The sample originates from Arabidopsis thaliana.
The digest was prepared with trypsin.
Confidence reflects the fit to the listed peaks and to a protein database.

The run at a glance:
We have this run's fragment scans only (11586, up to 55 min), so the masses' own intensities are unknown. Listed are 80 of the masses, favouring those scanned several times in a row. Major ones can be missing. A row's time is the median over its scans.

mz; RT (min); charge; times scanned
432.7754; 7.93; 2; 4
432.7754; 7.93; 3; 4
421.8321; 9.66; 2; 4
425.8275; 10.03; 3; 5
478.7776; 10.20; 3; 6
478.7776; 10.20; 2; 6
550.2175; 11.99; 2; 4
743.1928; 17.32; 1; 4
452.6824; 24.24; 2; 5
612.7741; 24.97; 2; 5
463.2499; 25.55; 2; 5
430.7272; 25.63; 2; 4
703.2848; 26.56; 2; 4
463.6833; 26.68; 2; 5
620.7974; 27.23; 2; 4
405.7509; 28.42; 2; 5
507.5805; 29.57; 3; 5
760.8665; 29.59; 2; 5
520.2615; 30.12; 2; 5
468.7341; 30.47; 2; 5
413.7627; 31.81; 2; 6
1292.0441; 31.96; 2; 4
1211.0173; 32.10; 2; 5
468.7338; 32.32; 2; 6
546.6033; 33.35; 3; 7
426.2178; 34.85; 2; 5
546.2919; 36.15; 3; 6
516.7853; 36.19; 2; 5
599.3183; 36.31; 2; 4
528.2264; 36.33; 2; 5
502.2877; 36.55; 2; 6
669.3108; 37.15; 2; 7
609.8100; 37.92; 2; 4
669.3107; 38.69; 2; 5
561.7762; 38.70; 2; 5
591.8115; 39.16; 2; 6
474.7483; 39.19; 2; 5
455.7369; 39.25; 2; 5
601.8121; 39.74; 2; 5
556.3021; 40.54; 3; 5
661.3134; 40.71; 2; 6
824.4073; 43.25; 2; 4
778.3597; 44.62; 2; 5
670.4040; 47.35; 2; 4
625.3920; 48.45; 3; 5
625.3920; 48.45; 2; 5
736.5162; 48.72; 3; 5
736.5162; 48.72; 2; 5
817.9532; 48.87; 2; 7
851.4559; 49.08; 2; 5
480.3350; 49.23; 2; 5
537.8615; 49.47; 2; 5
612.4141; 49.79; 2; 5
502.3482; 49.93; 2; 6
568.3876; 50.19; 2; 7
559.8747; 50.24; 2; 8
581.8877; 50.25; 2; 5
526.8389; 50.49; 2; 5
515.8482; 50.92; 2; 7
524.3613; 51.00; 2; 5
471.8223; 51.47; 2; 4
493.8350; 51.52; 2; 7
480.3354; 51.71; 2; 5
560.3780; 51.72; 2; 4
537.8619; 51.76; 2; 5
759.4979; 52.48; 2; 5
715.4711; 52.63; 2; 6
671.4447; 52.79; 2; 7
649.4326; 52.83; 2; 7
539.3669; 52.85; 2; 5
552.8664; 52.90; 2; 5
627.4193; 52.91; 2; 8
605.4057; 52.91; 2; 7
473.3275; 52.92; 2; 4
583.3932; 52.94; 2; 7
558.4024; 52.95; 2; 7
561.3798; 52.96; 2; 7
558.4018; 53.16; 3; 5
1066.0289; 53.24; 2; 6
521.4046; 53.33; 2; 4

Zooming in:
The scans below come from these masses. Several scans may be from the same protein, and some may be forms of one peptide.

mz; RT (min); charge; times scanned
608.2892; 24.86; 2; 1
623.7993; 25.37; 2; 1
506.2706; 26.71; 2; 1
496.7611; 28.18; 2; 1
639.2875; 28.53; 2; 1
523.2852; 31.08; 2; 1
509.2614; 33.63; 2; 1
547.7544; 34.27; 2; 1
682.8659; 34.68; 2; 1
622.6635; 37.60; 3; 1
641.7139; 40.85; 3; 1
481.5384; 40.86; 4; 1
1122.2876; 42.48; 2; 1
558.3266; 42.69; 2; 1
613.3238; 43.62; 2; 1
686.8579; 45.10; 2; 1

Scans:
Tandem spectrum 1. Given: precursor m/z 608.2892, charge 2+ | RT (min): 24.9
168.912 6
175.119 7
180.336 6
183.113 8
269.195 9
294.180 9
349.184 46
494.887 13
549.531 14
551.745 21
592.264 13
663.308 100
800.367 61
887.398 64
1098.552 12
Interpreted peaks: 175.119 [y(1) +R]; 349.184 [y(3) +SS]; 592.264 [y(5) +QD]; 663.308 [y(6) +A]; 800.367 [y(7) +H]; 887.398 [y(8) +S]; 551.745 [y(10) 2+ +SQ]; 183.113 [b(2)-H2O]
Proposed sequence: LSQSHAQDSSR
Chance of being right: 0.99
Competing matches: nothing close

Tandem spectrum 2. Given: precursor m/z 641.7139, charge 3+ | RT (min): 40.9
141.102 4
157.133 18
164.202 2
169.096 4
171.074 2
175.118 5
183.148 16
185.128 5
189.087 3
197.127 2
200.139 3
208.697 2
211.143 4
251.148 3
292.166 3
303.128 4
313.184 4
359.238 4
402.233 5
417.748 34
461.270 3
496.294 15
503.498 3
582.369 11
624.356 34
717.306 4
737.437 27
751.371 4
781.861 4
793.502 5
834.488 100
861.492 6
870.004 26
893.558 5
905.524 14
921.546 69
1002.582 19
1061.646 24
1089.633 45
Interpreted peaks: 175.118 [y(1) +R]; 359.238 [y(3) +LA]; 496.294 [y(4) +H]; 624.356 [y(5) +Q]; 737.437 [y(6) +I]; 834.488 [y(7) +P]; 417.748 [y(7) 2+]; 905.524 [y(8) +A]; 1002.582 [y(9) +P]; 870.004 [y(15) 2+]; 185.128 [b(2) +AI]; 313.184 [b(3) +Q]; 582.369 [b(5) +LR]; 921.546 [b(8) +PLE]; 1089.633 [b(10) +PA]; 861.492 [y(15)-NH3 2+]; 157.133 [a(2)]; 1061.646 [a(10)]; 141.102 [internal PA-CO]; 169.096 [internal PA]; 183.148 [internal PL-CO]; 211.143 [internal PL]; 251.148 [internal HL]
Proposed sequence: AIQLRPLEPAPIQHLAR
Chance of being right: 0.99
Competing matches: nothing close

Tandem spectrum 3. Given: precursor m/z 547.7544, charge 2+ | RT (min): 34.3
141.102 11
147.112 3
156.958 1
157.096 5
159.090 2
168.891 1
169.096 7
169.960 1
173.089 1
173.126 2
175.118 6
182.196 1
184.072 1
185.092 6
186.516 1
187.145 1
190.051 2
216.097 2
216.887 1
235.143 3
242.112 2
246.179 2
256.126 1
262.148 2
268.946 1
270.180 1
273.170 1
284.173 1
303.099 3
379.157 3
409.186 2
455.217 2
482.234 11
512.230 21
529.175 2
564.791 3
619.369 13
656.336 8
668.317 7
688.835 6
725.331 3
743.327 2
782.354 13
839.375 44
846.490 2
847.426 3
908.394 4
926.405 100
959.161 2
Interpreted peaks: 175.118 [y(1) +R]; 262.148 [y(2) +S]; 482.234 [y(4) +GY]; 668.317 [y(5) +W]; 725.331 [y(6) +G]; 782.354 [y(7) +G]; 839.375 [y(8) +G]; 926.405 [y(9) +S]; 512.230 [y(10) 2+ +P]; 169.096 [b(2) +AP]; 256.126 [b(3) +S]; 908.394 [y(9)-H2O]; 409.186 [b(6)-H2O]; 141.102 [a(2)]; 157.096 [internal PS-CO]; 185.092 [internal PS]; 242.112 [internal PSG]; 159.090 [imm. W]
Proposed sequence: APSGGGWGYSR
Chance of being right: 0.99
Competing matches: nothing close

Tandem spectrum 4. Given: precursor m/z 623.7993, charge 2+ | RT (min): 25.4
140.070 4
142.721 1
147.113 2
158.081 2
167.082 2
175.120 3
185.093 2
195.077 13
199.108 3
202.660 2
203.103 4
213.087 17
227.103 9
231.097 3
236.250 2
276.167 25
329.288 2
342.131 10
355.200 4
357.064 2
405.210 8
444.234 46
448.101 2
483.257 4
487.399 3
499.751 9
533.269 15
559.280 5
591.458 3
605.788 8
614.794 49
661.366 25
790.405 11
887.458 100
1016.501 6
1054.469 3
Interpreted peaks: 175.120 [y(1) +R]; 276.167 [y(2) +T]; 405.210 [y(3) +E]; 533.269 [y(4) +Q]; 661.366 [y(5) +K]; 790.405 [y(6) +E]; 887.458 [y(7) +P]; 444.234 [y(7) 2+]; 1016.501 [y(8) +E]; 559.280 [y(9) 2+ +T]; 231.097 [b(2) +ET]; 499.751 [y(8)-H2O 2+]; 213.087 [b(2)-H2O]; 342.131 [b(3)-H2O]; 1054.469 [b(9)-H2O]; 203.103 [a(2)]; 614.794 [prec-H2O 2+]; 199.108 [internal EP-CO]; 227.103 [internal EP]; 355.200 [internal PEK]; 483.257 [internal PEKQ]
Proposed sequence: ETEPEKQETR
Chance of being right: 0.99
Competing matches: nothing close

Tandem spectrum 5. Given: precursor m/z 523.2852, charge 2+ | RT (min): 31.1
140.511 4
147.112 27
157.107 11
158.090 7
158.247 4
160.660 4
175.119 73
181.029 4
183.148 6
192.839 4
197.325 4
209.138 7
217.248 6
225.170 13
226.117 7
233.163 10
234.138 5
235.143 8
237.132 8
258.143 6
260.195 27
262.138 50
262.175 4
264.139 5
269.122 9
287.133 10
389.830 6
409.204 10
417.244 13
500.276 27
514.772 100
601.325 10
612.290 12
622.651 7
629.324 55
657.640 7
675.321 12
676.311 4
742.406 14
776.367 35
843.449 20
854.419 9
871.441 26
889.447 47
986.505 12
Interpreted peaks: 175.119 [y(1) +R]; 417.244 [y(3) +IE]; 675.321 [y(5) +EE]; 776.367 [y(6) +T]; 889.447 [y(7) +L]; 500.276 [b(4)]; 629.324 [b(5) +E]; 742.406 [b(6) +I]; 871.441 [b(7) +E]; 157.107 [y(1)-H2O]; 158.090 [y(1)-NH3]; 287.133 [y(2)-NH3]; 612.290 [b(5)-NH3]; 854.419 [b(7)-NH3]; 601.325 [a(5)]; 843.449 [a(7)]; 514.772 [prec-NH3 2+]
Proposed sequence: RLTEEIER
Chance of being right: 0.99
Competing matches: nothing close

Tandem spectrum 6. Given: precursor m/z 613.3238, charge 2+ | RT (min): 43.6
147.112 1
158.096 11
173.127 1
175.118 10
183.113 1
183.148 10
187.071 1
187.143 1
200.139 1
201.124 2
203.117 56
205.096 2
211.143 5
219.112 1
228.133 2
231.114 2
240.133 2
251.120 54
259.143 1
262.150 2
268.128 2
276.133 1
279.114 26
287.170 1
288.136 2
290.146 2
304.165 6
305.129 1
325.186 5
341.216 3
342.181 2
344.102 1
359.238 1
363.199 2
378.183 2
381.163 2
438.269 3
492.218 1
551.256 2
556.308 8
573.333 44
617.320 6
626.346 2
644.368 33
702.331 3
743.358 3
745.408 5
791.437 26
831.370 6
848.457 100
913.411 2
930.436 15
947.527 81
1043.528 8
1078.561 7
Interpreted peaks: 175.118 [y(1) +R]; 262.150 [y(2) +S]; 363.199 [y(3) +T]; 573.333 [y(5) +PL]; 287.170 [y(5) 2+]; 644.368 [y(6) +A]; 791.437 [y(7) +F]; 848.457 [y(8) +G]; 947.527 [y(9) +V]; 1078.561 [y(10) +M]; 279.114 [b(2) +FM]; 378.183 [b(3) +V]; 556.308 [y(5)-NH3]; 251.120 [a(2)]; 183.148 [internal PL-CO]; 205.096 [internal GF]; 211.143 [internal PL]; 219.112 [internal FA]; 231.114 [internal MV]; 276.133 [internal GFA]; 288.136 [internal MVG]; 304.165 [internal VGF]
Proposed sequence: FMVGFAPLTSR
Chance of being right: 0.99
Competing matches: nothing close

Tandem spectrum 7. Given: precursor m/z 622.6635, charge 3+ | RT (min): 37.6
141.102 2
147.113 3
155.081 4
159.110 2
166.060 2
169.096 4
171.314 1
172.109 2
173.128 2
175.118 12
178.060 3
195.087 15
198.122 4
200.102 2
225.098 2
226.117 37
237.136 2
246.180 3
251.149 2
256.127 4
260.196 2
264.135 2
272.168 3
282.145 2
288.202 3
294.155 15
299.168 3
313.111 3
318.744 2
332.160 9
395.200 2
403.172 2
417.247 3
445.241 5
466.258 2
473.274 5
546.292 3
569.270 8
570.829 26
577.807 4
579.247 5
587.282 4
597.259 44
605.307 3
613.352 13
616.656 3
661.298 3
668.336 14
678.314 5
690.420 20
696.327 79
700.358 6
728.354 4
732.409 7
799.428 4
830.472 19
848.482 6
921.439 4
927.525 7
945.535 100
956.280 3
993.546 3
Interpreted peaks: 147.113 [y(1) +K]; 246.180 [y(2) +V]; 690.420 [y(6)]; 848.482 [y(8) +GT]; 945.535 [y(9) +P]; 473.274 [y(9) 2+]; 195.087 [b(2) +GH]; 294.155 [b(3) +V]; 395.200 [b(4) +T]; 597.259 [b(6) +SD]; 696.327 [b(7) +V]; 921.439 [b(9) +PQ]; 830.472 [y(8)-H2O]; 927.525 [y(9)-H2O]; 579.247 [b(6)-H2O]; 678.314 [b(7)-H2O]; 668.336 [a(7)]; 616.656 [prec-H2O 3+]; 141.102 [internal PA-CO]; 155.081 [internal PG]; 169.096 [internal PA]; 198.122 [internal PQ-CO]; 226.117 [internal PQ]; 237.136 [internal HV]; 256.127 [internal PGT]; 332.160 [internal PAY]; 445.241 [internal PAYI]; 587.282 [internal PGTPAY]
Proposed sequence: GHVTSDVPQPGTPAYIVK
Chance of being right: 0.99
Competing matches: nothing close

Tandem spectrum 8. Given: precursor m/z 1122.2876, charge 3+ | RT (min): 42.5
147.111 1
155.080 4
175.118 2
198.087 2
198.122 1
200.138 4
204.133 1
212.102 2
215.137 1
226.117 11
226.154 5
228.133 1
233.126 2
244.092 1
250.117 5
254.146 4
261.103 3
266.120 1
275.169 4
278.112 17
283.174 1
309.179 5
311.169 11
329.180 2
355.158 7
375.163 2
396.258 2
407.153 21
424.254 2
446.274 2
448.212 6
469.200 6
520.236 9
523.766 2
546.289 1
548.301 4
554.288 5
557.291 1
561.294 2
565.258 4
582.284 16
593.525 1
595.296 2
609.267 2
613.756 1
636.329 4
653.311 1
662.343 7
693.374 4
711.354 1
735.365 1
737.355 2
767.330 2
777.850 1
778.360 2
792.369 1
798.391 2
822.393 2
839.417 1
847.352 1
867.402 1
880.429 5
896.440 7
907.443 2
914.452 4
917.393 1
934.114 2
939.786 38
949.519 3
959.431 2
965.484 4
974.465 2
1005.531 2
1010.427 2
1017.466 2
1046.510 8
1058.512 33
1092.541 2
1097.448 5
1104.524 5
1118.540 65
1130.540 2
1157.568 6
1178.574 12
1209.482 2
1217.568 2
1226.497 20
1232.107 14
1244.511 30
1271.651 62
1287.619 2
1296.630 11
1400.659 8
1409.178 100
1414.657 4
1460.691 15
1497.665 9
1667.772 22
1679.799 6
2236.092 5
Interpreted peaks: no ion series assigned
Proposed sequence: unidentified

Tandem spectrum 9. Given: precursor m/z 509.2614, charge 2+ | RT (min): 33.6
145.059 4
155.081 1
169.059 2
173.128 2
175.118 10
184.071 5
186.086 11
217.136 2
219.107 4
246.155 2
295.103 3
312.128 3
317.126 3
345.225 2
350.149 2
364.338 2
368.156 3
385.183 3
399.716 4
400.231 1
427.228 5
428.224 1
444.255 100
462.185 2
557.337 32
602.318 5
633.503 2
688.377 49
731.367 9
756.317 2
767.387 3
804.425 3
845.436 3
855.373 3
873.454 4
Interpreted peaks: 175.118 [y(1) +R]; 246.155 [y(2) +A]; 444.255 [y(4) +PT]; 557.337 [y(5) +I]; 688.377 [y(6) +M]; 873.454 [y(8) +GQ]; 145.059 [b(2) +GS]; 427.228 [y(4)-NH3]; 399.716 [y(7)-H2O 2+]; 428.224 [y(8)-H2O 2+]; 184.071 [b(3)-H2O]; 312.128 [b(4)-H2O]; 186.086 [internal GQ]; 317.126 [internal GQM]
Proposed sequence: GSGQMIPTAR
Chance of being right: 0.99
Competing matches: nothing close

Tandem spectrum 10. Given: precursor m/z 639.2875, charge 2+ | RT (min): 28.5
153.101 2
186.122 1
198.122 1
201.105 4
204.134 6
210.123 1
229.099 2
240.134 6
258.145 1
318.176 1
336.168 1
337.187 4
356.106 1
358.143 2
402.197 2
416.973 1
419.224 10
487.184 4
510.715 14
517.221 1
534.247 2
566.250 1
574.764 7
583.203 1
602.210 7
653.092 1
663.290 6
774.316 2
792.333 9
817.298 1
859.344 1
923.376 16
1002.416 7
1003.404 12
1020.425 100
Interpreted peaks: 204.134 [y(2) +GK]; 318.176 [y(3) +N]; 419.224 [y(4) +T]; 534.247 [y(5) +D]; 663.290 [y(6) +E]; 792.333 [y(7) +E]; 923.376 [y(8) +M]; 1020.425 [y(9) +P]; 510.715 [y(9) 2+]; 574.764 [y(10) 2+ +K]; 258.145 [b(2) +[Acetyl]-SK]; 859.344 [b(7)]; 186.122 [y(2)-H2O]; 402.197 [y(4)-NH3]; 517.221 [y(5)-NH3]; 774.316 [y(7)-H2O]; 1002.416 [y(9)-H2O]; 1003.404 [y(9)-NH3]; 566.250 [y(10)-NH3 2+]; 240.134 [b(2)-H2O]; 337.187 [b(3)-H2O]; 201.105 [internal PM-CO]; 229.099 [internal PM]; 358.143 [internal PME]; 487.184 [internal PMEE]; 602.210 [internal PMEED]
Proposed sequence: [Acetyl]-SKPMEEDTNGK
Chance of being right: 0.99
Competing matches: nothing close

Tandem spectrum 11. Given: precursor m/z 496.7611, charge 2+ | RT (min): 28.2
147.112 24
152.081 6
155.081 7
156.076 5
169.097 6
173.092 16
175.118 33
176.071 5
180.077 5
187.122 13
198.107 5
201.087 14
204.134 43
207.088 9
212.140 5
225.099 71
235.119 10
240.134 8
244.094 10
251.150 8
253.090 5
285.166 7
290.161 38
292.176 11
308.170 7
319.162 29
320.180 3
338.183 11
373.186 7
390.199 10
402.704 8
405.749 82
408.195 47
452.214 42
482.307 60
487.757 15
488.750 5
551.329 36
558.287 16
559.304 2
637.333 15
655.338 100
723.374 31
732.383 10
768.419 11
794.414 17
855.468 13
Interpreted peaks: 147.112 [y(1) +K]; 204.134 [y(2) +G]; 319.162 [y(3) +N[Deamidated]]; 390.199 [y(4) +A]; 558.287 [y(6) +PA]; 655.338 [y(7) +P]; 768.419 [y(8) +L]; 855.468 [y(9) +S]; 225.099 [b(2) +HS]; 338.183 [b(3) +L]; 207.088 [b(2)-H2O]; 487.757 [prec-H2O 2+]; 240.134 [internal PAA]; 244.094 [internal AN[Deamidated]G]; 452.214 [internal PPAAN[Deamidated]]
Proposed sequence: HSLPPAAN[Deamidated]GK
Chance of being right: 0.99
Competing matches: nothing close

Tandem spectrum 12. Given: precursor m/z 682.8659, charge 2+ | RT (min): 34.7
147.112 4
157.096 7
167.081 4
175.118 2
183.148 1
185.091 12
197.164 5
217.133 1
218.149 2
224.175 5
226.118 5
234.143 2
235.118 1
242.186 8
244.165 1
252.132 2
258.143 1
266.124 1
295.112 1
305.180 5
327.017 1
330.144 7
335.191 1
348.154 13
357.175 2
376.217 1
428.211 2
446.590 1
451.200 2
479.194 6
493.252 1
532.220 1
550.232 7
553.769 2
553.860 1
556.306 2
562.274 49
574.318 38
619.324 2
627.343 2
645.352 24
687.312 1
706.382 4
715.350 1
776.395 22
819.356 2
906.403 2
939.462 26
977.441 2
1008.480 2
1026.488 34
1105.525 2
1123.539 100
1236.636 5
Interpreted peaks: 147.112 [y(1) +K]; 218.149 [y(2) +A]; 305.180 [y(3) +S]; 376.217 [y(4) +A]; 574.318 [y(6) +PT]; 645.352 [y(7) +A]; 776.395 [y(8) +M]; 939.462 [y(9) +Y]; 1026.488 [y(10) +S]; 1123.539 [y(11) +P]; 562.274 [y(11) 2+]; 1236.636 [y(12) +I]; 242.186 [b(2) +KI]; 556.306 [y(6)-H2O]; 627.343 [y(7)-H2O]; 1008.480 [y(10)-H2O]; 1105.525 [y(11)-H2O]; 224.175 [b(2)-H2O]; 157.096 [internal PS-CO]; 167.081 [internal PS-H2O]; 185.091 [internal PS]; 295.112 [internal YM]; 330.144 [internal PSY-H2O]; 348.154 [internal PSY]; 357.175 [internal PTAS]; 428.211 [internal PTASA]; 479.194 [internal PSYM]; 550.232 [internal PSYMA]
Proposed sequence: KIPSYMAPTASAK
Chance of being right: 0.99
Competing matches: nothing close

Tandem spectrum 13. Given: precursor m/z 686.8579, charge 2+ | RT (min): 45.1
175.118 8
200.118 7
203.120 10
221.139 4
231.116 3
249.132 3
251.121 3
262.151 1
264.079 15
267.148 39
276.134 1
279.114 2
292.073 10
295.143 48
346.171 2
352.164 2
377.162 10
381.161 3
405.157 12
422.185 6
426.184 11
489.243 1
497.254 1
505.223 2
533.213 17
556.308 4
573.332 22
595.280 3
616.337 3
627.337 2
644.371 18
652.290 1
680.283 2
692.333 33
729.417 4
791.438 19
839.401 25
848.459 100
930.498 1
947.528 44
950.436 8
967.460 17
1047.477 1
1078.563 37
Against scan 6, the neutral mass is about 147.07 Da heavier. Recurring here: that scan's y(1), y(2), y(5), y(6), y(7), y(8), y(9) and y(10). Shifted by that mass: scan 6's b(2) to 426.184 (b(3) here).
Interpreted peaks: 175.118 [y(1) +R]; 262.151 [y(2) +S]; 573.332 [y(5) +PLT]; 644.371 [y(6) +A]; 791.438 [y(7) +F]; 848.459 [y(8) +G]; 947.528 [y(9) +V]; 1078.563 [y(10) +M]; 295.143 [b(2) +FF]; 426.184 [b(3) +M]; 346.171 [y(3)-NH3]; 556.308 [y(5)-NH3]; 930.498 [y(9)-NH3]; 267.148 [a(2)]; 203.120 [internal MV-CO]; 231.116 [internal MV]; 251.121 [internal FM-CO]; 276.134 [internal GFA]; 279.114 [internal FM]
Proposed sequence: FFMVGFAPLTSR
Chance of being right: 0.99
Competing matches: nothing close

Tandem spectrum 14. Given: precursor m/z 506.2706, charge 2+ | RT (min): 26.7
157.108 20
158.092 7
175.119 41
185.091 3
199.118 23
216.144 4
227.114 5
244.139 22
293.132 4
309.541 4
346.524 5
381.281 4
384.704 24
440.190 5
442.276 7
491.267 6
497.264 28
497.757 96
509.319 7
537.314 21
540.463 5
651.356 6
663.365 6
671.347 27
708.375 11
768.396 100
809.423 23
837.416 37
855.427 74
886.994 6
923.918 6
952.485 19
Interpreted peaks: 175.119 [y(1) +R]; 671.347 [y(7)]; 768.396 [y(8) +P]; 384.704 [y(8) 2+]; 855.427 [y(9) +S]; 244.139 [b(2) +RS]; 537.314 [b(5) +PPV]; 651.356 [b(7) +GG]; 708.375 [b(8) +G]; 837.416 [b(9) +E]; 157.108 [y(1)-H2O]; 158.092 [y(1)-NH3]; 227.114 [b(2)-NH3]; 216.144 [a(2)]; 509.319 [a(5)]; 809.423 [a(9)]; 497.264 [prec-H2O 2+]; 497.757 [prec-NH3 2+]; 185.091 [internal SP]
Proposed sequence: RSPPVGGGER
Chance of being right: 0.99
Competing matches: nothing close

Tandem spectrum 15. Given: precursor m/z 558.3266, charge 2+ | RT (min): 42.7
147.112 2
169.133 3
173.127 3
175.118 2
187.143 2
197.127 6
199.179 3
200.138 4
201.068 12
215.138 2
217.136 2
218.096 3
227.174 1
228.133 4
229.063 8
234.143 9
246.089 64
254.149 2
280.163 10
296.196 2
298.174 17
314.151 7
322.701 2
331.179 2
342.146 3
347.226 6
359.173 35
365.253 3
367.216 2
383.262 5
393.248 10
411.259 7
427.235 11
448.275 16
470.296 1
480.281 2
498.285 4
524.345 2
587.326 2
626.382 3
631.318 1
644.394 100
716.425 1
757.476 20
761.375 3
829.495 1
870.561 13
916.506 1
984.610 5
Interpreted peaks: 147.112 [y(1) +K]; 234.143 [y(2) +S]; 347.226 [y(3) +I]; 448.275 [y(4) +T]; 644.394 [y(6) +PV]; 322.701 [y(6) 2+]; 757.476 [y(7) +I]; 870.561 [y(8) +L]; 984.610 [y(9) +N]; 246.089 [b(2) +MN]; 359.173 [b(3) +L]; 626.382 [y(6)-H2O]; 229.063 [b(2)-NH3]; 342.146 [b(3)-NH3]; 218.096 [a(2)]; 331.179 [a(3)]; 169.133 [internal PV-CO]; 187.143 [internal TI-CO]; 197.127 [internal PV]; 199.179 [internal LI-CO]; 200.138 [internal NL-CO]; 215.138 [internal TI]; 227.174 [internal LI]; 228.133 [internal NL]; 280.163 [internal PVT-H2O]; 298.174 [internal PVT]; 411.259 [internal IPVT]
Proposed sequence: MNLIPVTISK
Chance of being right: 0.99
Competing matches: nothing close

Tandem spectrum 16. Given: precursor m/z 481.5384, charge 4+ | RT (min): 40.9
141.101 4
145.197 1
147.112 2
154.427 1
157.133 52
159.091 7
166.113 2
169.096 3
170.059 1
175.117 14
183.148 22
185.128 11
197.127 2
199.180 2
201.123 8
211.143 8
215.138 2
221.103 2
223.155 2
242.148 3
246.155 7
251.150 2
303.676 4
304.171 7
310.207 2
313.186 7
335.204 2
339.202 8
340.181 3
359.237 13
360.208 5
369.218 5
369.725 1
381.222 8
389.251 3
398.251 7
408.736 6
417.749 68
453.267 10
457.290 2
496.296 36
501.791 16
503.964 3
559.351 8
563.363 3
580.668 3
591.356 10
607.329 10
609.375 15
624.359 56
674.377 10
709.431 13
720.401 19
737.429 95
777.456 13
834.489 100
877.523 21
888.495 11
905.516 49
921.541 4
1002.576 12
The same neutral mass as scan 2, at another charge and at about the same time. Shared peaks include that scan's y(3), y(4), y(5), y(6), y(7), y(7) 2+, y(8) and y(9).
Interpreted peaks: 175.117 [y(1) +R]; 246.155 [y(2) +A]; 359.237 [y(3) +L]; 496.296 [y(4) +H]; 624.359 [y(5) +Q]; 737.429 [y(6) +I]; 369.218 [y(6) 2+]; 834.489 [y(7) +P]; 417.749 [y(7) 2+]; 905.516 [y(8) +A]; 453.267 [y(8) 2+]; 1002.576 [y(9) +P]; 501.791 [y(9) 2+]; 185.128 [b(2) +AI]; 313.186 [b(3) +Q]; 921.541 [b(8)]; 607.329 [y(5)-NH3]; 304.171 [y(5)-NH3 2+]; 720.401 [y(6)-NH3]; 888.495 [y(8)-NH3]; 157.133 [a(2)]; 141.101 [internal PA-CO]; 169.096 [internal PA]; 183.148 [internal PL-CO]; 211.143 [internal PL]; 223.155 [internal HL-CO]; 242.148 [internal IQ]; 251.150 [internal HL]; 339.202 [internal PIQ]; 340.181 [internal PLE]; 398.251 [internal QLR]
Proposed sequence: AIQLRPLEPAPIQHLAR
Chance of being right: 0.99
Competing matches: nothing close

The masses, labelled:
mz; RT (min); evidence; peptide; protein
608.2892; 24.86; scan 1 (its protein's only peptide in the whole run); LSQSHAQDSSR; Reverse transcriptase zinc-binding domain-containing protein (A0A654FA88) (rests on one peptide)
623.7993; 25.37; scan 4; ETEPEKQETR; CUL3A (or a close relative)
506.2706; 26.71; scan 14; RSPPVGGGER; CLO
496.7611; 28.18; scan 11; HSLPPAAN[Deamidated]GK; IQD29
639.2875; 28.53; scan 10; [Acetyl]-SKPMEEDTNGK; a variant or close relative of Small nuclear ribonucleoprotein Sm D2 (Q8RUH0)
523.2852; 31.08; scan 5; RLTEEIER; CUL3A
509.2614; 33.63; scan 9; GSGQMIPTAR; CLO (or a close relative)
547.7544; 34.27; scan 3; APSGGGWGYSR; RH52
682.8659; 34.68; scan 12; KIPSYMAPTASAK; IQD29 (or a close relative)
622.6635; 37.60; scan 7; GHVTSDVPQPGTPAYIVK; CLO
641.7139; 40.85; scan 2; AIQLRPLEPAPIQHLAR; CLO (or a close relative)
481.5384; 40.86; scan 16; AIQLRPLEPAPIQHLAR; CLO (or a close relative)
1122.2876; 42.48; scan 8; unknown; -
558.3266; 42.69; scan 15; MNLIPVTISK; IQD29
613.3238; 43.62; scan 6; FMVGFAPLTSR; TUBB4 (or a close relative)
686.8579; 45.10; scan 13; FFMVGFAPLTSR; TUBB4 (or a close relative)

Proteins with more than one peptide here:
- Scans 2, 7, 9, 14 and 16: 4 peptides of 110 kDa U5 small nuclear ribonucleoprotein component CLO (CLO, Q9LNC5). These scans cover residues 372-381, 818-827, 869-886 and 929-945 of its 987 residues. 2 of the peptides could also come from a close relative.
- Scans 4 and 5: 2 peptides of Cullin-3A (CUL3A, Q9ZVH4). These scans cover residues 231-238 and 647-656 of its 732 residues. 1 of the peptides could also come from a close relative.
- Scans 6 and 13: 2 peptides of Tubulin beta-4 chain (TUBB4, P24636). These scans cover residues 265-276 of its 444 residues. Each could also come from a close relative.
- Scans 11, 12 and 15: 3 peptides of Protein IQ-DOMAIN 29 (IQD29, A0A1P8B0B7). These scans cover residues 405-414, 508-520 and 545-554 of its 597 residues. 1 of the peptides could also come from a close relative.